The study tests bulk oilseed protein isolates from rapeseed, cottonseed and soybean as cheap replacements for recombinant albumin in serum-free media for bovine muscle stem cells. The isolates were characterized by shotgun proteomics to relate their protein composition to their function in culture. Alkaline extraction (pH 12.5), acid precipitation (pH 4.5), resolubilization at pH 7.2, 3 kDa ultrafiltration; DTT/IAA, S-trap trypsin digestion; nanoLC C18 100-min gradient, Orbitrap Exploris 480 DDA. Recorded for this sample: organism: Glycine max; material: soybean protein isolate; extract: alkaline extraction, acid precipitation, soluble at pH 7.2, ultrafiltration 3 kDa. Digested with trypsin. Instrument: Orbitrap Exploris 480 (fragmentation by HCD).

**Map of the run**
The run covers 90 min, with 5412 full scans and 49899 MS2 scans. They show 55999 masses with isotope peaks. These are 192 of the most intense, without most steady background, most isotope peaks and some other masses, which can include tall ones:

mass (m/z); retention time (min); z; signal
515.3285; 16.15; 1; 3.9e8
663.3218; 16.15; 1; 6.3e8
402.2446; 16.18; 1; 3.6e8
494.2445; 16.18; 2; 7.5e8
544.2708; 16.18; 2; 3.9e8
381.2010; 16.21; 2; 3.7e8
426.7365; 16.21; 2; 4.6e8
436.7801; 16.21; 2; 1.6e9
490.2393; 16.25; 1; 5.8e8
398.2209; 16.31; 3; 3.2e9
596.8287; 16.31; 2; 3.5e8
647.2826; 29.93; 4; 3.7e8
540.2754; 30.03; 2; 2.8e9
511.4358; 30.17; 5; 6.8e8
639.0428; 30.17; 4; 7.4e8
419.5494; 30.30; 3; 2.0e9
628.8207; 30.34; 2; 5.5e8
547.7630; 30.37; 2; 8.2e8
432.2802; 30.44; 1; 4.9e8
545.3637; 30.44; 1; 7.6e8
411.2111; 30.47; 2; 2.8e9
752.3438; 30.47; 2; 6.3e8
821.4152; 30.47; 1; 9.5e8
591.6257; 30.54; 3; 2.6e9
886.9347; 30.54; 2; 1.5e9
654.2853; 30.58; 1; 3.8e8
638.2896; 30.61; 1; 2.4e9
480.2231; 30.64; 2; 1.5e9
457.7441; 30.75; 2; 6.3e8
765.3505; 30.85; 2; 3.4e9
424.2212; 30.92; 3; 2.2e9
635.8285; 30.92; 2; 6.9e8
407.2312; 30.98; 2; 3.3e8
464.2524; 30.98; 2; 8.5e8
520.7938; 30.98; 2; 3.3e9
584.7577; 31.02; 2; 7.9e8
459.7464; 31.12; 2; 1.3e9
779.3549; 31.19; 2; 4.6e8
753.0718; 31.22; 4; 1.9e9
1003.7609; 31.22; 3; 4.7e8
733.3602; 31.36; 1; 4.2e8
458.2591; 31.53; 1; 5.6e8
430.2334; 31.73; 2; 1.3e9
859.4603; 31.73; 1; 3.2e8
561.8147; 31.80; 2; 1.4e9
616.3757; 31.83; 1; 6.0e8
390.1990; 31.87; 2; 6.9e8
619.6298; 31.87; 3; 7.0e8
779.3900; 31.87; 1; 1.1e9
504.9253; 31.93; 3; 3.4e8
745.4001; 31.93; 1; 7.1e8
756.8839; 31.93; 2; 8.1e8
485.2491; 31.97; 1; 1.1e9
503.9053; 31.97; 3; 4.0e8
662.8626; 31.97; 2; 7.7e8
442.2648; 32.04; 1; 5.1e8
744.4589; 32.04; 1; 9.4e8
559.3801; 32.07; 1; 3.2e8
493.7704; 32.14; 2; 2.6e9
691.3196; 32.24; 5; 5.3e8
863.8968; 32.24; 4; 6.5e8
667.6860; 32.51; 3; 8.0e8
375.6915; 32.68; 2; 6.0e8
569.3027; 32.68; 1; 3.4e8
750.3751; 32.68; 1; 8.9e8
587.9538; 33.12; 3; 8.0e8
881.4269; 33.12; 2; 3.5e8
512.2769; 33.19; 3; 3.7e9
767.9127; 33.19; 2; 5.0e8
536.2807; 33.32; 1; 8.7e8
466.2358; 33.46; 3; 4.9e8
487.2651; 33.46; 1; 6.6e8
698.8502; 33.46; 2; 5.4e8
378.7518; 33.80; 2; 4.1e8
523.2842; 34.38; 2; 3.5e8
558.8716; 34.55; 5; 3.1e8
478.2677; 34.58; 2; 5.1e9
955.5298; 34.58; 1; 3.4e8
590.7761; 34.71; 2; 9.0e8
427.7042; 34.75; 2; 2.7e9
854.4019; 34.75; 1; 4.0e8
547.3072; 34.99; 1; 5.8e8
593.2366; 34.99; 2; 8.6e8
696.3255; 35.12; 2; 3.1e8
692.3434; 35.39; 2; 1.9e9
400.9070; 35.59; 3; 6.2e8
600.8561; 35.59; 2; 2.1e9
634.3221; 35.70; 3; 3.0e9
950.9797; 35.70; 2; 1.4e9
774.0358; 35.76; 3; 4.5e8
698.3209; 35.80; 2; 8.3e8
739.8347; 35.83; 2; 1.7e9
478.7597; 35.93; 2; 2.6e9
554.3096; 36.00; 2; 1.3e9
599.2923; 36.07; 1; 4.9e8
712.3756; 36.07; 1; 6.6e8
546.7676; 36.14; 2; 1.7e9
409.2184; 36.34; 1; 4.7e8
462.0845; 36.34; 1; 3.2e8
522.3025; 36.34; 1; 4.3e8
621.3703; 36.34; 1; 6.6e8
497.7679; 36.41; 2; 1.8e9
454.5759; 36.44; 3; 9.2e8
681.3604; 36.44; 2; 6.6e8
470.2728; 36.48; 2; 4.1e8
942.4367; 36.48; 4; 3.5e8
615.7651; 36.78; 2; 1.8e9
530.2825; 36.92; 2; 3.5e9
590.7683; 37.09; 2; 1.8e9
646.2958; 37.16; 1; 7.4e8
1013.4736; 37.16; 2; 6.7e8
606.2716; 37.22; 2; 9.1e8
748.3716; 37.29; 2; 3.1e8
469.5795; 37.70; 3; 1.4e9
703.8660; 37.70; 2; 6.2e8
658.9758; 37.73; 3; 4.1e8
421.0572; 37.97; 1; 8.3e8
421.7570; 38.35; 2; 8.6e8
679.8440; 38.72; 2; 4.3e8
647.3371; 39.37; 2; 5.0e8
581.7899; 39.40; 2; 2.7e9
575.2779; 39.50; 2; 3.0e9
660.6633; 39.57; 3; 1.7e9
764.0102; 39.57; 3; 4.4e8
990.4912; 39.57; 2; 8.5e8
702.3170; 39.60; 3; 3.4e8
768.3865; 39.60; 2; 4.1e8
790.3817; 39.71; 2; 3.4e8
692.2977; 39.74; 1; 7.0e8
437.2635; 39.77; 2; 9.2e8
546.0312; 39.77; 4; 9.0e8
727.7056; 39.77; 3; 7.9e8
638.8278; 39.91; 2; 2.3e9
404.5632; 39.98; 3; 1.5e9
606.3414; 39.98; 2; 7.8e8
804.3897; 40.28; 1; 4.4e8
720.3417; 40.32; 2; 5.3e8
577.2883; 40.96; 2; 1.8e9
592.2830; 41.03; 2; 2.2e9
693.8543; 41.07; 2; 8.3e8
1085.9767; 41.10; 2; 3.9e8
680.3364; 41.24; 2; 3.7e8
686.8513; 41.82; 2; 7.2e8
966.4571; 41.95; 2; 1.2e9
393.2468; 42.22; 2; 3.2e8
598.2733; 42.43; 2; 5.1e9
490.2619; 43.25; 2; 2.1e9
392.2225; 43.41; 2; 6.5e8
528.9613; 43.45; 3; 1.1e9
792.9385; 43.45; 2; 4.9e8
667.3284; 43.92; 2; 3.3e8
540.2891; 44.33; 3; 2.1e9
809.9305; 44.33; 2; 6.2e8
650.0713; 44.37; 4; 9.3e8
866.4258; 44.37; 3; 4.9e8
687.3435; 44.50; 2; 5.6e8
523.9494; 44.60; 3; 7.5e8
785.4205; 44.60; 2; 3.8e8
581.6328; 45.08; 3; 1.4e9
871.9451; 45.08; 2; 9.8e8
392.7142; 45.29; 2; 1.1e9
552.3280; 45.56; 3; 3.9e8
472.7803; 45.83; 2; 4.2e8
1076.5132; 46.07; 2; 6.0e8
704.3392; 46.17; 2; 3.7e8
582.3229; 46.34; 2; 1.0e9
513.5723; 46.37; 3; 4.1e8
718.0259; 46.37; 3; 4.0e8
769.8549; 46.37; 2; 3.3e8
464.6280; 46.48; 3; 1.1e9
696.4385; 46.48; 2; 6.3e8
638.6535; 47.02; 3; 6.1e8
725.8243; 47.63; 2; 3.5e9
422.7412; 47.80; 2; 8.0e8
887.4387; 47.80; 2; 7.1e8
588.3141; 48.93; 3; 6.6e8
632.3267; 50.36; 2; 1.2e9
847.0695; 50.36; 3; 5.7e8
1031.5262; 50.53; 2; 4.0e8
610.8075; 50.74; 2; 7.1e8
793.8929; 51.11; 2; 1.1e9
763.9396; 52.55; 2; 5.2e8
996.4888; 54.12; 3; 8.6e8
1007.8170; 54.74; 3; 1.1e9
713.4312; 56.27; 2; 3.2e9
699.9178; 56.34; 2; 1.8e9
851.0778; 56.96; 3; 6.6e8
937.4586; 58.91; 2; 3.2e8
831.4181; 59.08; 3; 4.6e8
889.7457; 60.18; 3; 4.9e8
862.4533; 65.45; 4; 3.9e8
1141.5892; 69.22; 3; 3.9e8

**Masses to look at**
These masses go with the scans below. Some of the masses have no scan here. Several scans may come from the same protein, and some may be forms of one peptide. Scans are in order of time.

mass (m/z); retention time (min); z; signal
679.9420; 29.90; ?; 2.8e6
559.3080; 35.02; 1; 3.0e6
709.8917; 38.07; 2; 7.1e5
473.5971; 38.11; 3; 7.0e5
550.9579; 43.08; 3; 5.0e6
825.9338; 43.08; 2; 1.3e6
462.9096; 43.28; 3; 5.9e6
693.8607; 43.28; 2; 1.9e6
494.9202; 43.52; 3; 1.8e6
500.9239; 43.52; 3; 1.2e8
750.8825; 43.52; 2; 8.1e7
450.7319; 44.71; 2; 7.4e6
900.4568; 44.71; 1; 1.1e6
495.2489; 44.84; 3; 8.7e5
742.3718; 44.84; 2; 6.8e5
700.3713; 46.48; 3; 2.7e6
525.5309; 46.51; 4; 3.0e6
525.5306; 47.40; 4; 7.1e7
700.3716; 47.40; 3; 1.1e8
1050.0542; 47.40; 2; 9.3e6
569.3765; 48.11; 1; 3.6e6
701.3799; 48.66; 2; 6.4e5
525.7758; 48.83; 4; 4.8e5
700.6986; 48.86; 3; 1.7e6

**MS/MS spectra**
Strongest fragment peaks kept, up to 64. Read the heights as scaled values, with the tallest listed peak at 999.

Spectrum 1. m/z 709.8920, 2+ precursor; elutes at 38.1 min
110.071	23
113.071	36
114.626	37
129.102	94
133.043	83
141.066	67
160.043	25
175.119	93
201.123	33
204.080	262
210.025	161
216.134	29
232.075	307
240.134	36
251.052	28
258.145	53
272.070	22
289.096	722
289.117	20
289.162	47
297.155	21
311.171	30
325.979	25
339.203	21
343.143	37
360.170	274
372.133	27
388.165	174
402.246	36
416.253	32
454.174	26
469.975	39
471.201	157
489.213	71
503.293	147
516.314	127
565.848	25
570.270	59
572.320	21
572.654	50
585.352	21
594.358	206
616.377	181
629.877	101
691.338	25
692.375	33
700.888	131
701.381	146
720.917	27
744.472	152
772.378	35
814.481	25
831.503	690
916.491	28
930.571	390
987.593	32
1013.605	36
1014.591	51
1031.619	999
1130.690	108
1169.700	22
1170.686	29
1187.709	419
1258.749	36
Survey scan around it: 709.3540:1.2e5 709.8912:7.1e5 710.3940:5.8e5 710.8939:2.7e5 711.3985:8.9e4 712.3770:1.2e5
Top candidate: C(cam)AGVTVSKLTLNR, 99%
Source protein: Glycinin G4 (GY4, P02858)
Annotation:
110.071	23	unknown
113.071	36	unknown
114.626	37	unknown
129.102	94	unknown
133.043	83	a1
141.066	67	unknown
160.043	25	unknown
175.119	93	y1
201.123	33	int VT
204.080	262	a2
210.025	161	unknown
216.134	29	int SK
232.075	307	b2
240.134	36	int GVT-H2O
251.052	28	unknown
258.145	53	int GVT
272.070	22	unknown
289.096	722	b3
289.117	20	unknown
289.162	47	y2
297.155	21	unknown
311.171	30	unknown
325.979	25	unknown
339.203	21	unknown
343.143	37	unknown
360.170	274	a4
372.133	27	unknown
388.165	174	b4
402.246	36	y3
416.253	32	y7++
454.174	26	unknown
469.975	39	unknown
471.201	157	b5-H2O
489.213	71	b5
503.293	147	y4
516.314	127	y9++
565.848	25	y10++
570.270	59	b6-H2O
572.320	21	unknown
572.654	50	unknown
585.352	21	y11-H2O++
594.358	206	y11++
616.377	181	y5
629.877	101	y12++
691.338	25	unknown
692.375	33	unknown
700.888	131	p-H2O++
701.381	146	p-NH3++
720.917	27	unknown
744.472	152	y6
772.378	35	unknown
814.481	25	y7-NH3
831.503	690	y7
916.491	28	b9
930.571	390	y8
987.593	32	unknown
1013.605	36	y9-H2O
1014.591	51	y9-NH3
1031.619	999	y9
1130.690	108	y10
1169.700	22	y11-H2O
1170.686	29	y11-NH3
1187.709	419	y11
1258.749	36	y12

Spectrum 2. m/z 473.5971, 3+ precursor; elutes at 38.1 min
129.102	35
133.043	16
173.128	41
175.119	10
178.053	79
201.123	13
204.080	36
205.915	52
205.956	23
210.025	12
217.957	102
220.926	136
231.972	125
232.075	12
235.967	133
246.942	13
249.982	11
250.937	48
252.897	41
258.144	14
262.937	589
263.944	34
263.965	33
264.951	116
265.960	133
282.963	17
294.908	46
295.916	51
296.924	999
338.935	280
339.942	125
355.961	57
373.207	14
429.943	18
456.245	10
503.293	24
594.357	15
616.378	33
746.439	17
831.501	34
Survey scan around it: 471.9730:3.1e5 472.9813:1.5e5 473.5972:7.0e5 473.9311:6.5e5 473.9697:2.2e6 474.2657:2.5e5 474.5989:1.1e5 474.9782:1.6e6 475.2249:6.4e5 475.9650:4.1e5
Same neutral mass as scan 1, at another charge and at about the same time. The peaks in common include that scan's b2, y1, y4, y5, y7 and y11++.
Top candidate: C(cam)AGVTVSKLTLNR, 90%
Source protein: Glycinin G4 (GY4, P02858)
Annotation:
129.102	35	unknown
133.043	16	a1
173.128	41	unknown
175.119	10	y1
178.053	79	unknown
201.123	13	unknown
204.080	36	a2
205.915	52	unknown
205.956	23	unknown
210.025	12	unknown
217.957	102	unknown
220.926	136	unknown
231.972	125	unknown
232.075	12	b2
235.967	133	unknown
246.942	13	unknown
249.982	11	unknown
250.937	48	unknown
252.897	41	unknown
258.144	14	unknown
262.937	589	unknown
263.944	34	unknown
263.965	33	unknown
264.951	116	unknown
265.960	133	unknown
282.963	17	unknown
294.908	46	unknown
295.916	51	unknown
296.924	999	unknown
338.935	280	unknown
339.942	125	unknown
355.961	57	unknown
373.207	14	unknown
429.943	18	unknown
456.245	10	unknown
503.293	24	y4
594.357	15	y11++
616.378	33	y5
746.439	17	unknown
831.501	34	y7

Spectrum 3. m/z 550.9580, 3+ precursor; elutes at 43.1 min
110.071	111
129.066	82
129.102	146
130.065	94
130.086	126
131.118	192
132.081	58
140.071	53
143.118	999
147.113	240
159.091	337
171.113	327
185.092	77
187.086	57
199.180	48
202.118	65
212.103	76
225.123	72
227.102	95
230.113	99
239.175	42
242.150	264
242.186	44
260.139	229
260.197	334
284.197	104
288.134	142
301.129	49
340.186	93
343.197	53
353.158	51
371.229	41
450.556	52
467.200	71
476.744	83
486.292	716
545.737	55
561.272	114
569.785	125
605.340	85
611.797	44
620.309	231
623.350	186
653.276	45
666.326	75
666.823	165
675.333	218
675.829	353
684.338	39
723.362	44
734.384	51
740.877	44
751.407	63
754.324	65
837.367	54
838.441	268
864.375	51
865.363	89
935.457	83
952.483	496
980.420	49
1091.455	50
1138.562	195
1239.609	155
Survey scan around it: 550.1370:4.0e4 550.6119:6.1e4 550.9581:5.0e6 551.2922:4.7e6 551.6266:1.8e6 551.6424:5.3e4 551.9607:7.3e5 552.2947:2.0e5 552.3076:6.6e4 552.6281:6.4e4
Top candidate: GLIQTWNSQHPELK, 99%
Source protein: Glycinin G4 (GY4, P02858)
Annotation:
110.071	111	imm. H
129.066	82	unknown
129.102	146	y1-H2O
130.065	94	unknown
130.086	126	y1-NH3
131.118	192	unknown
132.081	58	unknown
140.071	53	unknown
143.118	999	a2
147.113	240	y1
159.091	337	imm. W
171.113	327	b2
185.092	77	unknown
187.086	57	unknown
199.180	48	unknown
202.118	65	int QT-CO
212.103	76	int QT-H2O
225.123	72	unknown
227.102	95	int PE
230.113	99	int QT
239.175	42	unknown
242.150	264	int IQ
242.186	44	y2-H2O
260.139	229	int TW-CO
260.197	334	y2
284.197	104	b3
288.134	142	int TW
301.129	49	int WN
340.186	93	int PEL
343.197	53	int IQT
353.158	51	int SQH
371.229	41	y3-H2O
450.556	52	unknown
467.200	71	int NSQH
476.744	83	y8++
486.292	716	y4
545.737	55	unknown
561.272	114	y9-NH3++
569.785	125	y9++
605.340	85	y5-H2O
611.797	44	y10-NH3++
620.309	231	y10++
623.350	186	y5
653.276	45	unknown
666.326	75	unknown
666.823	165	unknown
675.333	218	y11-H2O++
675.829	353	y11-NH3++
684.338	39	y11++
723.362	44	unknown
734.384	51	y6-NH3
740.877	44	y12++
751.407	63	y6
754.324	65	unknown
837.367	54	unknown
838.441	268	y7
864.375	51	unknown
865.363	89	unknown
935.457	83	y8-NH3
952.483	496	y8
980.420	49	unknown
1091.455	50	unknown
1138.562	195	y9
1239.609	155	y10

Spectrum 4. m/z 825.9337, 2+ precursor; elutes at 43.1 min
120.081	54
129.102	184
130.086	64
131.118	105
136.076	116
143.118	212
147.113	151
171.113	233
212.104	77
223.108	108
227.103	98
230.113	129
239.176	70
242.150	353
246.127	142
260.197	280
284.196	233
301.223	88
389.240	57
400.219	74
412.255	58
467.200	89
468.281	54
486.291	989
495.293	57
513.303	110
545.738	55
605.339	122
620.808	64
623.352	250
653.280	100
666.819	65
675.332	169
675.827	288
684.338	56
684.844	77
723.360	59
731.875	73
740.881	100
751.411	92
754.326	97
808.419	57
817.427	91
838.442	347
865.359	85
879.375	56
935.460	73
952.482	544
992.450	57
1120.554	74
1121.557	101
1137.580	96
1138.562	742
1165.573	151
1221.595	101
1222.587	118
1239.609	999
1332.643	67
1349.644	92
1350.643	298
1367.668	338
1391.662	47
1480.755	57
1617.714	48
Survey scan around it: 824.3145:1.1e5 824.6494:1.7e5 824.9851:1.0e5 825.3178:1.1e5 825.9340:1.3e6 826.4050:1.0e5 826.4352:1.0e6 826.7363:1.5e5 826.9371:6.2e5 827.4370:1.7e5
Same neutral mass as scan 3, in a different charge state and at about the same time. Recurring here: that scan's y5, y6, y7, y8, y9, y10, y11++ and y12++.
Top candidate: GLIQTWNSQHPELK, 99%
Source protein: Glycinin G4 (GY4, P02858)
Annotation:
120.081	54	unknown
129.102	184	y1-H2O
130.086	64	y1-NH3
131.118	105	unknown
136.076	116	unknown
143.118	212	a2
147.113	151	y1
171.113	233	b2
212.104	77	int QT-H2O
223.108	108	unknown
227.103	98	int PE
230.113	129	int QT
239.176	70	unknown
242.150	353	int IQ
246.127	142	unknown
260.197	280	y2
284.196	233	b3
301.223	88	unknown
389.240	57	y3
400.219	74	unknown
412.255	58	b4
467.200	89	int NSQH
468.281	54	y4-H2O
486.291	989	y4
495.293	57	b5-H2O
513.303	110	b5
545.738	55	unknown
605.339	122	y5-H2O
620.808	64	unknown
623.352	250	y5
653.280	100	unknown
666.819	65	unknown
675.332	169	y11-H2O++
675.827	288	y11-NH3++
684.338	56	y11++
684.844	77	y11++ isotope
723.360	59	unknown
731.875	73	y12-H2O++
740.881	100	y12++
751.411	92	y6
754.326	97	unknown
808.419	57	unknown
817.427	91	unknown
838.442	347	y7
865.359	85	unknown
879.375	56	unknown
935.460	73	y8-NH3
952.482	544	y8
992.450	57	unknown
1120.554	74	y9-H2O
1121.557	101	y9-H2O isotope
1137.580	96	a10
1138.562	742	y9
1165.573	151	b10
1221.595	101	y10-H2O
1222.587	118	y10-NH3
1239.609	999	y10
1332.643	67	unknown
1349.644	92	unknown
1350.643	298	y11-NH3
1367.668	338	y11
1391.662	47	b12
1480.755	57	y12
1617.714	48	unknown

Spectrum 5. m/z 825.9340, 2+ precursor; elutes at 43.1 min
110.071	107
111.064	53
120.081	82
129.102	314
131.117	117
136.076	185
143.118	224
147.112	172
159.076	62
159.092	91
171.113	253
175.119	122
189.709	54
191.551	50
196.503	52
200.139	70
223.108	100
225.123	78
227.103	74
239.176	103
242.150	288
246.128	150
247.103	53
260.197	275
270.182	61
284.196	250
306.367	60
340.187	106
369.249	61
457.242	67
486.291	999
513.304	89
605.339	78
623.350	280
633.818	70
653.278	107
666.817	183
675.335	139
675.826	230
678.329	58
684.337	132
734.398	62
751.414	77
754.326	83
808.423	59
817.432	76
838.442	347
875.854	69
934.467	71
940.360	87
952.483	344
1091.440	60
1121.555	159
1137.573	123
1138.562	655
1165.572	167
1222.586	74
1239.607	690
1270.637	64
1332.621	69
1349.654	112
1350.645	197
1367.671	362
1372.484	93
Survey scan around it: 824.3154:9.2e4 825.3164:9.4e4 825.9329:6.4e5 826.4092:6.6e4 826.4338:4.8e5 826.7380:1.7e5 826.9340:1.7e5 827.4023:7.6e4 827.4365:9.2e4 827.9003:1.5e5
The same precursor as scan 4 and at about the same time. Shared peaks include scan 4's y5, y6, y7, y8, y9, y10, y11 and y11++.
Top candidate: GLIQTWNSQHPELK, 99%
Source protein: Glycinin G4 (GY4, P02858)
Annotation:
110.071	107	imm. H
111.064	53	unknown
120.081	82	unknown
129.102	314	y1-H2O
131.117	117	unknown
136.076	185	unknown
143.118	224	a2
147.112	172	y1
159.076	62	unknown
159.092	91	imm. W
171.113	253	b2
175.119	122	unknown
189.709	54	unknown
191.551	50	unknown
196.503	52	unknown
200.139	70	unknown
223.108	100	unknown
225.123	78	unknown
227.103	74	int PE
239.176	103	unknown
242.150	288	int IQ
246.128	150	unknown
247.103	53	unknown
260.197	275	y2
270.182	61	unknown
284.196	250	b3
306.367	60	unknown
340.187	106	int PEL
369.249	61	unknown
457.242	67	unknown
486.291	999	y4
513.304	89	b5
605.339	78	y5-H2O
623.350	280	y5
633.818	70	unknown
653.278	107	unknown
666.817	183	unknown
675.335	139	y11-H2O++
675.826	230	y11-NH3++
678.329	58	unknown
684.337	132	y11++
734.398	62	unknown
751.414	77	y6
754.326	83	unknown
808.423	59	unknown
817.432	76	unknown
838.442	347	y7
875.854	69	unknown
934.467	71	y8-H2O
940.360	87	unknown
952.483	344	y8
1091.440	60	unknown
1121.555	159	unknown
1137.573	123	a10
1138.562	655	y9
1165.572	167	b10
1222.586	74	y10-NH3
1239.607	690	y10
1270.637	64	unknown
1332.621	69	unknown
1349.654	112	y11-H2O
1350.645	197	y11-NH3
1367.671	362	y11
1372.484	93	unknown

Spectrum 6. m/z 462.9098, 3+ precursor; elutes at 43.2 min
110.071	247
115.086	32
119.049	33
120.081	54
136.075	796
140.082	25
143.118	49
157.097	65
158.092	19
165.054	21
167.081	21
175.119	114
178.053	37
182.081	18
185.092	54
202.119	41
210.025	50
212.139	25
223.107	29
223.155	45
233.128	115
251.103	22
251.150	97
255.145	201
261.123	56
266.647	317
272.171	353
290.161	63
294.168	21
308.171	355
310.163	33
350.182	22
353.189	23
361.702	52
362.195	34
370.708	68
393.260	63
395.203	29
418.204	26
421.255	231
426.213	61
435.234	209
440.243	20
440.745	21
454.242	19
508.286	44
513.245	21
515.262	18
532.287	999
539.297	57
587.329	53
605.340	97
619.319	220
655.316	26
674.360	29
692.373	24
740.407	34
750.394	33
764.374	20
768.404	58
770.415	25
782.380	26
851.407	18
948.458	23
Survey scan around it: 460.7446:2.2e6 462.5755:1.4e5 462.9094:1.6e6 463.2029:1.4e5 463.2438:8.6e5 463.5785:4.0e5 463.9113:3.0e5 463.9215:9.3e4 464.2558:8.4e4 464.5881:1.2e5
Top candidate: GLHLPSYSPYPR, 99%
Source protein: Glycinin G4 (GY4, P02858)
Annotation:
110.071	247	imm. H
115.086	32	unknown
119.049	33	unknown
120.081	54	unknown
136.075	796	imm. Y
140.082	25	unknown
143.118	49	a2
157.097	65	int PS-CO
158.092	19	y1-NH3
165.054	21	unknown
167.081	21	int PS-H2O
175.119	114	y1
178.053	37	unknown
182.081	18	unknown
185.092	54	int PS
202.119	41	unknown
210.025	50	unknown
212.139	25	unknown
223.107	29	int SY-CO
223.155	45	int LH-CO
233.128	115	int PY-CO
251.103	22	int SY
251.150	97	int LH
255.145	201	y2-NH3
261.123	56	int PY
266.647	317	y4++
272.171	353	y2
290.161	63	b3-H2O
294.168	21	b6-H2O++
308.171	355	b3
310.163	33	y5++
350.182	22	unknown
353.189	23	unknown
361.702	52	unknown
362.195	34	unknown
370.708	68	unknown
393.260	63	a4
395.203	29	unknown
418.204	26	y3-NH3
421.255	231	b4
426.213	61	unknown
435.234	209	y3
440.243	20	unknown
440.745	21	unknown
454.242	19	unknown
508.286	44	unknown
513.245	21	unknown
515.262	18	y4-NH3
532.287	999	y4
539.297	57	unknown
587.329	53	b6-H2O
605.340	97	b6
619.319	220	y5
655.316	26	unknown
674.360	29	unknown
692.373	24	unknown
740.407	34	a7
750.394	33	b7-H2O
764.374	20	y6-H2O
768.404	58	b7
770.415	25	unknown
782.380	26	y6
851.407	18	y7-H2O
948.458	23	y8-H2O

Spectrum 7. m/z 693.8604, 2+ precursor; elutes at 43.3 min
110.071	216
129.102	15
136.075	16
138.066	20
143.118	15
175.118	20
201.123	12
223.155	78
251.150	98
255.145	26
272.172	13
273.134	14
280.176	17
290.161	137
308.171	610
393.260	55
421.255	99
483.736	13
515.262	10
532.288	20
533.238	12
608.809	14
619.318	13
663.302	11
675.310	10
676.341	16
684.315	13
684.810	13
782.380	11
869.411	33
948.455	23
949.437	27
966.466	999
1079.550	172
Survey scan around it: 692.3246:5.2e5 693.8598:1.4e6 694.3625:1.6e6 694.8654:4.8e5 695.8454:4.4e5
Same neutral mass as scan 6, at another charge and at about the same time. Recurring here: scan 6's b3, b4, y1, y2, y4, y5 and y6.
Top candidate: GLHLPSYSPYPR, 99%
Source protein: Glycinin G4 (GY4, P02858)
Annotation:
110.071	216	imm. H
129.102	15	unknown
136.075	16	imm. Y
138.066	20	unknown
143.118	15	a2
175.118	20	y1
201.123	12	unknown
223.155	78	int LH-CO
251.150	98	int LH
255.145	26	y2-NH3
272.172	13	y2
273.134	14	unknown
280.176	17	a3
290.161	137	b3-H2O
308.171	610	b3
393.260	55	a4
421.255	99	b4
483.736	13	y8++
515.262	10	y4-NH3
532.288	20	y4
533.238	12	unknown
608.809	14	y10++
619.318	13	y5
663.302	11	unknown
675.310	10	unknown
676.341	16	unknown
684.315	13	unknown
684.810	13	unknown
782.380	11	y6
869.411	33	y7
948.455	23	y8-H2O
949.437	27	y8-NH3
966.466	999	y8
1079.550	172	y9

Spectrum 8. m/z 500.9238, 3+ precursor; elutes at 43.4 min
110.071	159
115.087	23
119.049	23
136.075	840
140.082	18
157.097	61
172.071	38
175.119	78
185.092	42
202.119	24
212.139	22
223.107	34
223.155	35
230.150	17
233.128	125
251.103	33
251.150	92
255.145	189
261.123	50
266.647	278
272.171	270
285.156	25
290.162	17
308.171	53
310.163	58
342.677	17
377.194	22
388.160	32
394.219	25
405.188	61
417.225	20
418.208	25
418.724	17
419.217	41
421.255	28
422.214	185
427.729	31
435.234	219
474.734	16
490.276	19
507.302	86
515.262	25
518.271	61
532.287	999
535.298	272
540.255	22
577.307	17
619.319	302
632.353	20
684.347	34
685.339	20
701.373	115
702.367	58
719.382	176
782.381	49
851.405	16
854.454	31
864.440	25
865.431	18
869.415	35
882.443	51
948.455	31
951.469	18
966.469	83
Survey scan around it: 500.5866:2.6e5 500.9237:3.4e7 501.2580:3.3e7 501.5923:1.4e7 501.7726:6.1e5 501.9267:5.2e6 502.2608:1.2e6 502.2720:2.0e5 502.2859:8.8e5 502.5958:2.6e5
Relative to scan 6, the neutral mass is about 114.04 Da heavier. The peaks in common include scan 6's y1, y2, y3, y4, y4++, y5, y5++ and y6. Shifted by that mass: that scan's b3 to 422.214 (b4 here), b4 to 535.298 (b5 here), b6 to 719.382 (b7 here), b7 to 882.443 (b8 here).
Top candidate: NGLHLPSYSPYPR, 99%
Source protein: Glycinin G4 (GY4, P02858)
Annotation:
110.071	159	imm. H
115.087	23	unknown
119.049	23	unknown
136.075	840	imm. Y
140.082	18	unknown
157.097	61	int PS-CO
172.071	38	b2
175.119	78	y1
185.092	42	int PS
202.119	24	unknown
212.139	22	unknown
223.107	34	int SY-CO
223.155	35	int LH-CO
230.150	17	unknown
233.128	125	int PY-CO
251.103	33	int SY
251.150	92	int LH
255.145	189	y2-NH3
261.123	50	int PY
266.647	278	y4++
272.171	270	y2
285.156	25	b3
290.162	17	unknown
308.171	53	int GLH
310.163	58	y5++
342.677	17	unknown
377.194	22	unknown
388.160	32	unknown
394.219	25	a4
405.188	61	b4-NH3
417.225	20	y3-H2O
418.208	25	y3-NH3
418.724	17	unknown
419.217	41	unknown
421.255	28	int GLHL
422.214	185	b4
427.729	31	unknown
435.234	219	y3
474.734	16	y8-H2O++
490.276	19	unknown
507.302	86	a5
515.262	25	y4-NH3
518.271	61	b5-NH3
532.287	999	y4
535.298	272	b5
540.255	22	unknown
577.307	17	unknown
619.319	302	y5
632.353	20	b6
684.347	34	unknown
685.339	20	unknown
701.373	115	b7-H2O
702.367	58	unknown
719.382	176	b7
782.381	49	y6
851.405	16	y7-H2O
854.454	31	a8
864.440	25	b8-H2O
865.431	18	unknown
869.415	35	y7
882.443	51	b8
948.455	31	y8-H2O
951.469	18	b9-H2O
966.469	83	y8

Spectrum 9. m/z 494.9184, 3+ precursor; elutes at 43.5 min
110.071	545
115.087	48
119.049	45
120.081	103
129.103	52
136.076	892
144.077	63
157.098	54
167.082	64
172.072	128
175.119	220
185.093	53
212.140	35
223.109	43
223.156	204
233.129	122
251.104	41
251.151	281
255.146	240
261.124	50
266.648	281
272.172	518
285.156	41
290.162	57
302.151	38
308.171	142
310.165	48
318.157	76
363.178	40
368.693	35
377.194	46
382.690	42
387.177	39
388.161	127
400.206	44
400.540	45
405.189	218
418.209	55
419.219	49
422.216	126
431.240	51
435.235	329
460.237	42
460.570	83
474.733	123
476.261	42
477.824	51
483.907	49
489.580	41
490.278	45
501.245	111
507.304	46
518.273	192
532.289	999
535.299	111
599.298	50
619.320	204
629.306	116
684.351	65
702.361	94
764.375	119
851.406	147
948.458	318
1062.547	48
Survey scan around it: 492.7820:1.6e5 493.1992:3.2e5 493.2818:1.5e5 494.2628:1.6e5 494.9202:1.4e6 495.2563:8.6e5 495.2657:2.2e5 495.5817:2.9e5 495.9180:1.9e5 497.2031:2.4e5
Against scan 8, the neutral mass is about 18.02 Da lighter. Recurring here: that scan's b5, y1, y2, y3, y4, y4++, y5 and y5++. Moved by the same mass: scan 8's y7 to 851.406, y8 to 948.458.
Top candidate: NGLHLPS(-h2o)YSPYPR, 60%
Source protein: Glycinin G4 (GY4, P02858), if the peptide is right
Annotation:
110.071	545	imm. H
115.087	48	unknown
119.049	45	unknown
120.081	103	unknown
129.103	52	unknown
136.076	892	imm. Y
144.077	63	a2
157.098	54	int SP-CO
167.082	64	int PS(-h2o)
172.072	128	b2
175.119	220	y1
185.093	53	int SP
212.140	35	unknown
223.109	43	int YS-CO
223.156	204	int LH-CO
233.129	122	int PY-CO
251.104	41	int YS
251.151	281	int LH
255.146	240	y2-NH3
261.124	50	int PY
266.648	281	y4++
272.172	518	y2
285.156	41	b3
290.162	57	unknown
302.151	38	unknown
308.171	142	int GLH
310.165	48	y5++
318.157	76	unknown
363.178	40	unknown
368.693	35	unknown
377.194	46	unknown
382.690	42	y6-H2O++
387.177	39	unknown
388.161	127	unknown
400.206	44	y10+++
400.540	45	y10+++ isotope
405.189	218	b4-NH3
418.209	55	y3-NH3
419.219	49	unknown
422.216	126	b4
431.240	51	unknown
435.235	329	y3
460.237	42	unknown
460.570	83	unknown
474.733	123	y8++
476.261	42	unknown
477.824	51	unknown
483.907	49	unknown
489.580	41	unknown
490.278	45	unknown
501.245	111	unknown
507.304	46	a5
518.273	192	b5-NH3
532.289	999	y4
535.299	111	b5
599.298	50	unknown
619.320	204	y5
629.306	116	unknown
684.351	65	b7-NH3
702.361	94	unknown
764.375	119	y6-H2O
851.406	147	y7
948.458	318	y8
1062.547	48	unknown

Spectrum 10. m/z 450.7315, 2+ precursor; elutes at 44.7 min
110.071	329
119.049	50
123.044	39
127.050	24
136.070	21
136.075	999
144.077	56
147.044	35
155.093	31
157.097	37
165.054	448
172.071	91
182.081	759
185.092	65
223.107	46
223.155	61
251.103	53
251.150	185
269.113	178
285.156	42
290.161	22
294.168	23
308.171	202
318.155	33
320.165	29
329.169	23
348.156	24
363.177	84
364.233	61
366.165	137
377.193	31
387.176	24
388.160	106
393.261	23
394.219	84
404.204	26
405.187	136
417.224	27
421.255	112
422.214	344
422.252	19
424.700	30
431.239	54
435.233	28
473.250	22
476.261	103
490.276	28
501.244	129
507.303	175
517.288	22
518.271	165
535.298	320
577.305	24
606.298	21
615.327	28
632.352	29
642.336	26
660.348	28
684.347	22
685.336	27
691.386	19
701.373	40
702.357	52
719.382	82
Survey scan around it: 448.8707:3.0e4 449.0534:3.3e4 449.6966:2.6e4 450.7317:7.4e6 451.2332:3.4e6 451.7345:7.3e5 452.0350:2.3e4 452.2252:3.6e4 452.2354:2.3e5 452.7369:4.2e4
Relative to scan 8, this peptide measures about 600.30 Da lighter. The peaks in common include that scan's b2, b3, b4, b5, b6 and b7. Moved by the same mass: scan 8's y6 to 182.081 (y1 here), y7 to 269.113 (y2 here), y8 to 366.165 (y3 here).
Top candidate: NGLHLPSY, 99%
Source protein: Glycinin G4 (GY4, P02858)
Annotation:
110.071	329	imm. H
119.049	50	unknown
123.044	39	unknown
127.050	24	unknown
136.070	21	unknown
136.075	999	imm. Y
144.077	56	a2
147.044	35	unknown
155.093	31	unknown
157.097	37	int PS-CO
165.054	448	unknown
172.071	91	b2
182.081	759	y1
185.092	65	int PS
223.107	46	unknown
223.155	61	int LH-CO
251.103	53	y2-H2O
251.150	185	int LH
269.113	178	y2
285.156	42	b3
290.161	22	unknown
294.168	23	unknown
308.171	202	int GLH
318.155	33	unknown
320.165	29	unknown
329.169	23	unknown
348.156	24	y3-H2O
363.177	84	unknown
364.233	61	int LHL
366.165	137	y3
377.193	31	unknown
387.176	24	unknown
388.160	106	unknown
393.261	23	unknown
394.219	84	a4
404.204	26	b4-H2O
405.187	136	b4-NH3
417.224	27	unknown
421.255	112	int GLHL
422.214	344	b4
422.252	19	unknown
424.700	30	unknown
431.239	54	unknown
435.233	28	int HLPS
473.250	22	unknown
476.261	103	unknown
490.276	28	unknown
501.244	129	unknown
507.303	175	a5
517.288	22	b5-H2O
518.271	165	b5-NH3
535.298	320	b5
577.305	24	unknown
606.298	21	unknown
615.327	28	b6-NH3
632.352	29	b6
642.336	26	unknown
660.348	28	unknown
684.347	22	unknown
685.336	27	unknown
691.386	19	a7
701.373	40	b7-H2O
702.357	52	b7-NH3
719.382	82	b7

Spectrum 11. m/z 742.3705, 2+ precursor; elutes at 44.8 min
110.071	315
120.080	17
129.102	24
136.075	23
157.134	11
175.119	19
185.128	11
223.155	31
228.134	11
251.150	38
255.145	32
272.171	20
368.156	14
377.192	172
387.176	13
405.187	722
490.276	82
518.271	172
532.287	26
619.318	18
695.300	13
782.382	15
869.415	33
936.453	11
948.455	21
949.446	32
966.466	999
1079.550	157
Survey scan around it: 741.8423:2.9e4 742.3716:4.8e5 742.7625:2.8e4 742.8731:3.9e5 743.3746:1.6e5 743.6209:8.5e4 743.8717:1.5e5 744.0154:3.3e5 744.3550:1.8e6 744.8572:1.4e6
Against scan 8, this peptide measures about 17.02 Da lighter. The peaks in common include scan 8's y1, y2, y4, y5, y6, y7 and y8. Moved by the same mass: scan 8's b4 to 405.187, b5 to 518.271.
Top candidate: N(-nh3)GLHLPSYSPYPR, 70%
Source protein: Glycinin G4 (GY4, P02858), if the peptide is right
Annotation:
110.071	315	imm. H
120.080	17	unknown
129.102	24	unknown
136.075	23	imm. Y
157.134	11	unknown
175.119	19	y1
185.128	11	unknown
223.155	31	int LH-CO
228.134	11	unknown
251.150	38	int LH
255.145	32	y2-NH3
272.171	20	y2
368.156	14	unknown
377.192	172	a4
387.176	13	b4-H2O
405.187	722	b4
490.276	82	a5
518.271	172	b5
532.287	26	y4
619.318	18	y5
695.300	13	int PSYSPY
782.382	15	y6
869.415	33	y7
936.453	11	unknown
948.455	21	y8-H2O
949.446	32	y8-NH3
966.466	999	y8
1079.550	157	y9

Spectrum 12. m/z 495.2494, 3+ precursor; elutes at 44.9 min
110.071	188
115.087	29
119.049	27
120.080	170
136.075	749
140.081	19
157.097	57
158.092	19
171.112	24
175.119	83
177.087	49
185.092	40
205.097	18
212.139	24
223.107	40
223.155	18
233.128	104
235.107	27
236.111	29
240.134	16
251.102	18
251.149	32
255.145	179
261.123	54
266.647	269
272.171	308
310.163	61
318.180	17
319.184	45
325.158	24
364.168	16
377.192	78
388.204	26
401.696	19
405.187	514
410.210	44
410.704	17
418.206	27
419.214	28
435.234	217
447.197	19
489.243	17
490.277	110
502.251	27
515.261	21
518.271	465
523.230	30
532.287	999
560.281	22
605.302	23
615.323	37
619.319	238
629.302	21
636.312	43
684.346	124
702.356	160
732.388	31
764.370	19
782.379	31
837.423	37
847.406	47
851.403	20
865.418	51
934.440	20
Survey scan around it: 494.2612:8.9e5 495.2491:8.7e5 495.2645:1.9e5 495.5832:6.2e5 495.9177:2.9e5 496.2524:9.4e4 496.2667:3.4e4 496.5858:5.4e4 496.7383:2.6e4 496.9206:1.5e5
Against scan 8, the neutral mass is about 17.02 Da lighter. Shared peaks include scan 8's y1, y2, y3, y4, y4++, y5, y5++ and y6. Moved by the same mass: scan 8's b4 to 405.187, b5 to 518.271, b6 to 615.323, b7 to 702.356, b8 to 865.418.
Top candidate: N(-nh3)GLHLPSYSPYPR, 70%
Source protein: Glycinin G4 (GY4, P02858), if the peptide is right
Annotation:
110.071	188	imm. H
115.087	29	unknown
119.049	27	unknown
120.080	170	unknown
136.075	749	imm. Y
140.081	19	unknown
157.097	57	int PS-CO
158.092	19	y1-NH3
171.112	24	int GL
175.119	83	y1
177.087	49	unknown
185.092	40	int PS
205.097	18	unknown
212.139	24	unknown
223.107	40	unknown
223.155	18	int LH-CO
233.128	104	int PY-CO
235.107	27	unknown
236.111	29	unknown
240.134	16	a3
251.102	18	b3-NH3
251.149	32	int LH
255.145	179	y2-NH3
261.123	54	int PY
266.647	269	y4++
272.171	308	y2
310.163	61	y5++
318.180	17	unknown
319.184	45	unknown
325.158	24	unknown
364.168	16	unknown
377.192	78	a4
388.204	26	unknown
401.696	19	unknown
405.187	514	b4
410.210	44	unknown
410.704	17	unknown
418.206	27	y3-NH3
419.214	28	unknown
435.234	217	y3
447.197	19	unknown
489.243	17	p-H2O+++
490.277	110	a5
502.251	27	unknown
515.261	21	y4-NH3
518.271	465	b5
523.230	30	unknown
532.287	999	y4
560.281	22	unknown
605.302	23	unknown
615.323	37	b6
619.319	238	y5
629.302	21	unknown
636.312	43	unknown
684.346	124	b7-H2O
702.356	160	b7
732.388	31	unknown
764.370	19	y6-H2O
782.379	31	y6
837.423	37	a8
847.406	47	b8-H2O
851.403	20	y7-H2O
865.418	51	b8
934.440	20	b9-H2O

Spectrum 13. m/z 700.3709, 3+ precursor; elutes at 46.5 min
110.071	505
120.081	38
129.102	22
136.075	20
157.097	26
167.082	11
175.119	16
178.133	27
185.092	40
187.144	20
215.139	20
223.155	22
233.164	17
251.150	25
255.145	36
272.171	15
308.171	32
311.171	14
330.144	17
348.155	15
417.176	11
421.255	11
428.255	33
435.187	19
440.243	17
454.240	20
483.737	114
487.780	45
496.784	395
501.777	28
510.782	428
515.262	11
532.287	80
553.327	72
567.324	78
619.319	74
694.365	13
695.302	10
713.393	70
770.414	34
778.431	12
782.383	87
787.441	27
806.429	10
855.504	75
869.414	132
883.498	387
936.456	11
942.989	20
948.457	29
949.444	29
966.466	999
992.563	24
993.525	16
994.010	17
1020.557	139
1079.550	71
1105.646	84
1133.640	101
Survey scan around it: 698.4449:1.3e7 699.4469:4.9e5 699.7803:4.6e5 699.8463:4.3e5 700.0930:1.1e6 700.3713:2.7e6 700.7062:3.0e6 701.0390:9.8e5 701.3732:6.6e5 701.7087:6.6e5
Compared with scan 8, this peptide measures about 598.34 Da heavier. Shared peaks include scan 8's y1, y2, y4, y5, y6, y7 and y8. Shifted by that mass: that scan's b2 to 770.414 (b7 here), b3 to 883.498 (b8 here), b4 to 1020.557 (b9 here), b5 to 1133.640 (b10 here).
Top candidate: LTLNRN(deam)GLHLPSYSPYPR, 90%; or LTLN(deam)RNGLHLPSYSPYPR, 5%
Source protein: Glycinin G4 (GY4, P02858)
Annotation for the leading candidate:
110.071	505	imm. H
120.081	38	unknown
129.102	22	unknown
136.075	20	imm. Y
157.097	26	int PS-CO
167.082	11	int PS-H2O
175.119	16	y1
178.133	27	unknown
185.092	40	int PS
187.144	20	a2
215.139	20	b2
223.155	22	int LH-CO
233.164	17	unknown
251.150	25	int LH
255.145	36	y2-NH3
272.171	15	y2
308.171	32	int GLH
311.171	14	unknown
330.144	17	int PSY-H2O
348.155	15	int PSY
417.176	11	unknown
421.255	11	int GLHL
428.255	33	unknown
435.187	19	int PSYS
440.243	17	unknown
454.240	20	unknown
483.737	114	y8++
487.780	45	unknown
496.784	395	unknown
501.777	28	b9-H2O++
510.782	428	b9++
515.262	11	y4-NH3
532.287	80	y4
553.327	72	unknown
567.324	78	b10++
619.319	74	y5
694.365	13	p-H2O+++
695.302	10	int PSYSPY
713.393	70	b6
770.414	34	b7
778.431	12	unknown
782.383	87	y6
787.441	27	unknown
806.429	10	unknown
855.504	75	a8
869.414	132	y7
883.498	387	b8
936.456	11	unknown
942.989	20	y16++
948.457	29	y8-H2O
949.444	29	y8-NH3
966.466	999	y8
992.563	24	a9
993.525	16	unknown
994.010	17	unknown
1020.557	139	b9
1079.550	71	y9
1105.646	84	a10
1133.640	101	b10

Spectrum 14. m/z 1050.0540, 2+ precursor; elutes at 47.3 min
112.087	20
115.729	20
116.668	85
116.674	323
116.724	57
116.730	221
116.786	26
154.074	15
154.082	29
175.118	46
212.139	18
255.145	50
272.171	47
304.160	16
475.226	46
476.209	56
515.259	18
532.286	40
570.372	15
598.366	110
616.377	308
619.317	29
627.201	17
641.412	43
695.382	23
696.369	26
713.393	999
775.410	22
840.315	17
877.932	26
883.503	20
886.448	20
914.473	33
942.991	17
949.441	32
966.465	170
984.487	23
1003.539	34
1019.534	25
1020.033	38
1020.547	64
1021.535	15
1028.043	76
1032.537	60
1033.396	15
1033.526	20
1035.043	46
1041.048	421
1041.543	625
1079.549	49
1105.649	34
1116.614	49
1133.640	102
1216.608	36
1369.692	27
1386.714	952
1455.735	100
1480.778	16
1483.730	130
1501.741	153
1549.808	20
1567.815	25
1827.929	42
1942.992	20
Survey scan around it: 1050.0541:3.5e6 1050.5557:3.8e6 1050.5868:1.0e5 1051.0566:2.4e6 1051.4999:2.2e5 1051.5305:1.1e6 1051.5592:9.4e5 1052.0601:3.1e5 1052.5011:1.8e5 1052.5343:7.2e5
The same neutral mass as scan 13, in a different charge state. Shared peaks include that scan's b10, y1, y2, y4, y5, y8, y9 and y16++.
Top candidate: LTLNRN(deam)GLHLPSYSPYPR, 99%
Source protein: Glycinin G4 (GY4, P02858)
Annotation:
112.087	20	imm. R-NH3
115.729	20	unknown
116.668	85	unknown
116.674	323	unknown
116.724	57	unknown
116.730	221	unknown
116.786	26	unknown
154.074	15	unknown
154.082	29	unknown
175.118	46	y1
212.139	18	unknown
255.145	50	y2-NH3
272.171	47	y2
304.160	16	unknown
475.226	46	unknown
476.209	56	unknown
515.259	18	y4-NH3
532.286	40	y4
570.372	15	a5
598.366	110	b5
616.377	308	unknown
619.317	29	y5
627.201	17	unknown
641.412	43	unknown
695.382	23	b6-H2O
696.369	26	b6-NH3
713.393	999	b6
775.410	22	b14-H2O++
840.315	17	unknown
877.932	26	y15-NH3++
883.503	20	b8
886.448	20	y15++
914.473	33	b16++
942.991	17	y16++
949.441	32	y8-NH3
966.465	170	y8
984.487	23	unknown
1003.539	34	unknown
1019.534	25	unknown
1020.033	38	unknown
1020.547	64	b9
1021.535	15	unknown
1028.043	76	unknown
1032.537	60	unknown
1033.396	15	unknown
1033.526	20	unknown
1035.043	46	unknown
1041.048	421	p-H2O++
1041.543	625	p-NH3++
1079.549	49	y9
1105.649	34	a10
1116.614	49	b10-NH3
1133.640	102	b10
1216.608	36	y10
1369.692	27	y12-NH3
1386.714	952	y12
1455.735	100	unknown
1480.778	16	b13
1483.730	130	y13-H2O
1501.741	153	y13
1549.808	20	b14-H2O
1567.815	25	b14
1827.929	42	b16
1942.992	20	unknown

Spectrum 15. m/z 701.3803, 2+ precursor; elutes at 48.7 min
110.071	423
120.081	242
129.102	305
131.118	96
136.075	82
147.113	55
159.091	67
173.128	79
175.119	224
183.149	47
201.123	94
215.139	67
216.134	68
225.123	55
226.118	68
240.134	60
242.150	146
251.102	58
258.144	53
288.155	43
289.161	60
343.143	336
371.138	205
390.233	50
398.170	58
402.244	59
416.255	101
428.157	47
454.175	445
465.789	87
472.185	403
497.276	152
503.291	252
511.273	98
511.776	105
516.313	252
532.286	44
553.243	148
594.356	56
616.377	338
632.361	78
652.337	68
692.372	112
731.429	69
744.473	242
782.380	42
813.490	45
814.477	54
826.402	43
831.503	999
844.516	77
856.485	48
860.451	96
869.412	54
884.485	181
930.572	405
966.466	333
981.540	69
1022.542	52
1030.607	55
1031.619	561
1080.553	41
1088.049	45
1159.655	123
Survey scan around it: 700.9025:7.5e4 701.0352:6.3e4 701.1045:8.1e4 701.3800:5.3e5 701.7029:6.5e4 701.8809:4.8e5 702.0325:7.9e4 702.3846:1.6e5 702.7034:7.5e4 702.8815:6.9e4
Compared with scan 1, the neutral mass is about 17.02 Da lighter. The peaks in common include that scan's y5, y6, y7, y7++, y8, y9, y9++ and y11++. Shifted by that mass: scan 1's b4 to 371.138, b5 to 472.185.
Top candidate: C(pyrocam)AGVTVSKLTLNR, 75%
Source protein: Glycinin G4 (GY4, P02858), if the peptide is right
Annotation:
110.071	423	unknown
120.081	242	unknown
129.102	305	unknown
131.118	96	unknown
136.075	82	unknown
147.113	55	unknown
159.091	67	unknown
173.128	79	int VT-CO
175.119	224	y1
183.149	47	unknown
201.123	94	int VT
215.139	67	int LT
216.134	68	int SK
225.123	55	unknown
226.118	68	unknown
240.134	60	int GVT-H2O
242.150	146	unknown
251.102	58	unknown
258.144	53	int GVT
288.155	43	int TVS
289.161	60	y2
343.143	336	a4
371.138	205	b4
390.233	50	unknown
398.170	58	unknown
402.244	59	y3
416.255	101	y7++
428.157	47	unknown
454.175	445	b5-H2O
465.789	87	y8++
472.185	403	b5
497.276	152	unknown
503.291	252	y4
511.273	98	unknown
511.776	105	unknown
516.313	252	y9++
532.286	44	unknown
553.243	148	b6-H2O
594.356	56	y11++
616.377	338	y5
632.361	78	unknown
652.337	68	unknown
692.372	112	p-H2O++
731.429	69	unknown
744.473	242	y6
782.380	42	unknown
813.490	45	y7-H2O
814.477	54	y7-NH3
826.402	43	unknown
831.503	999	y7
844.516	77	unknown
856.485	48	unknown
860.451	96	unknown
869.412	54	unknown
884.485	181	unknown
930.572	405	y8
966.466	333	unknown
981.540	69	unknown
1022.542	52	unknown
1030.607	55	unknown
1031.619	561	y9
1080.553	41	unknown
1088.049	45	unknown
1159.655	123	unknown

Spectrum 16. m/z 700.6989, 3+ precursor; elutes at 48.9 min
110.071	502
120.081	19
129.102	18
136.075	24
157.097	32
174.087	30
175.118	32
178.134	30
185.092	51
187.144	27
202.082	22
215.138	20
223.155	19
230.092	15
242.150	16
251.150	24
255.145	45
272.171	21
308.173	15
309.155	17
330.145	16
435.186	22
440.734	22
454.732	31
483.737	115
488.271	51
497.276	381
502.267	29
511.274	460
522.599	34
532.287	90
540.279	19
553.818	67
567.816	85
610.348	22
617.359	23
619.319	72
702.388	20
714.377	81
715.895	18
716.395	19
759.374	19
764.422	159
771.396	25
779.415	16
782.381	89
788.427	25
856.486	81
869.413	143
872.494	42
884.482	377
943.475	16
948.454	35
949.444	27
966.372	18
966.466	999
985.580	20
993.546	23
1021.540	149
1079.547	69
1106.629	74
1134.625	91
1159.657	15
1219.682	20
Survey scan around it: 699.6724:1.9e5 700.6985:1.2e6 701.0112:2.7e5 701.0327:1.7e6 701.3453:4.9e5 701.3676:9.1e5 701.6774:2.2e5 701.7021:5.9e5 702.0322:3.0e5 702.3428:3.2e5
Compared with scan 14, this peptide measures about 0.98 Da heavier. The peaks in common include that scan's y1, y2, y4, y5, y8 and y9. Shifted by that mass, divided by the ion's charge: scan 14's b6 to 714.377, b8 to 884.482, b9 to 1021.540, b10 to 1134.625, y16++ to 943.475.
Top candidate: LTLN(deam)RN(deam)GLHLPSYSPYPR, 95%
Source protein: Glycinin G4 (GY4, P02858)
Annotation:
110.071	502	imm. H
120.081	19	unknown
129.102	18	unknown
136.075	24	imm. Y
157.097	32	int PS-CO
174.087	30	unknown
175.118	32	y1
178.134	30	unknown
185.092	51	int PS
187.144	27	a2
202.082	22	unknown
215.138	20	b2
223.155	19	int LH-CO
230.092	15	unknown
242.150	16	unknown
251.150	24	int LH
255.145	45	y2-NH3
272.171	21	y2
308.173	15	int GLH
309.155	17	unknown
330.145	16	unknown
435.186	22	int PSYS
440.734	22	unknown
454.732	31	unknown
483.737	115	y8++
488.271	51	unknown
497.276	381	unknown
502.267	29	b9-H2O++
511.274	460	b9++
522.599	34	unknown
532.287	90	y4
540.279	19	y9++
553.818	67	unknown
567.816	85	b10++
610.348	22	unknown
617.359	23	unknown
619.319	72	y5
702.388	20	unknown
714.377	81	b6
715.895	18	unknown
716.395	19	unknown
759.374	19	unknown
764.422	159	unknown
771.396	25	b7
779.415	16	unknown
782.381	89	y6
788.427	25	unknown
856.486	81	a8
869.413	143	y7
872.494	42	unknown
884.482	377	b8
943.475	16	y16++
948.454	35	y8-H2O
949.444	27	y8-NH3
966.372	18	unknown
966.466	999	y8
985.580	20	unknown
993.546	23	a9
1021.540	149	b9
1079.547	69	y9
1106.629	74	a10
1134.625	91	b10
1159.657	15	unknown
1219.682	20	unknown

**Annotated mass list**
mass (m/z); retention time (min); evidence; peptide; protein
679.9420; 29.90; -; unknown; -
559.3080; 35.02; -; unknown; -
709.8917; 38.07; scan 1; C(cam)AGVTVSKLTLNR; GY4
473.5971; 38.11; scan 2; C(cam)AGVTVSKLTLNR; GY4
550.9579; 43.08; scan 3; GLIQTWNSQHPELK; GY4
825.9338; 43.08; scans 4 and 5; GLIQTWNSQHPELK; GY4
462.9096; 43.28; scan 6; GLHLPSYSPYPR; GY4
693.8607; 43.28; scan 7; GLHLPSYSPYPR; GY4
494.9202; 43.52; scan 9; NGLHLPS(-h2o)YSPYPR (uncertain); GY4, if the peptide is right
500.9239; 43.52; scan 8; NGLHLPSYSPYPR; GY4
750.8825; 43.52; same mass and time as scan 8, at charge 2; NGLHLPSYSPYPR; GY4
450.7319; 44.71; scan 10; NGLHLPSY; GY4
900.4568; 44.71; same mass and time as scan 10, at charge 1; NGLHLPSY; GY4
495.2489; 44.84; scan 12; N(-nh3)GLHLPSYSPYPR (uncertain); GY4, if the peptide is right
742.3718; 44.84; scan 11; N(-nh3)GLHLPSYSPYPR (uncertain); GY4, if the peptide is right
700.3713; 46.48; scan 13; LTLNRN(deam)GLHLPSYSPYPR (site uncertain); GY4
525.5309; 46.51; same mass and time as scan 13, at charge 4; LTLNRN(deam)GLHLPSYSPYPR (site uncertain); GY4
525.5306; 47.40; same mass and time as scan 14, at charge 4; LTLNRN(deam)GLHLPSYSPYPR; GY4
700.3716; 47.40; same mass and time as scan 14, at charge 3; LTLNRN(deam)GLHLPSYSPYPR; GY4
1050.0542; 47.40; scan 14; LTLNRN(deam)GLHLPSYSPYPR; GY4
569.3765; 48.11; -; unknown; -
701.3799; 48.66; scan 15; C(pyrocam)AGVTVSKLTLNR (uncertain); GY4, if the peptide is right
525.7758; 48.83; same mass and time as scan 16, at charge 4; LTLN(deam)RN(deam)GLHLPSYSPYPR; GY4
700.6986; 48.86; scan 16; LTLN(deam)RN(deam)GLHLPSYSPYPR; GY4

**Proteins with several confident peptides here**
- Scans 1, 2, 3, 4, 5, 6, 7, 8, 10, 13, 14 and 16: 6 peptides of Glycinin G4 (GY4, P02858). These scans cover residues 51-90 of its 563 residues. Scans 9, 11, 12 and 15 may belong here too.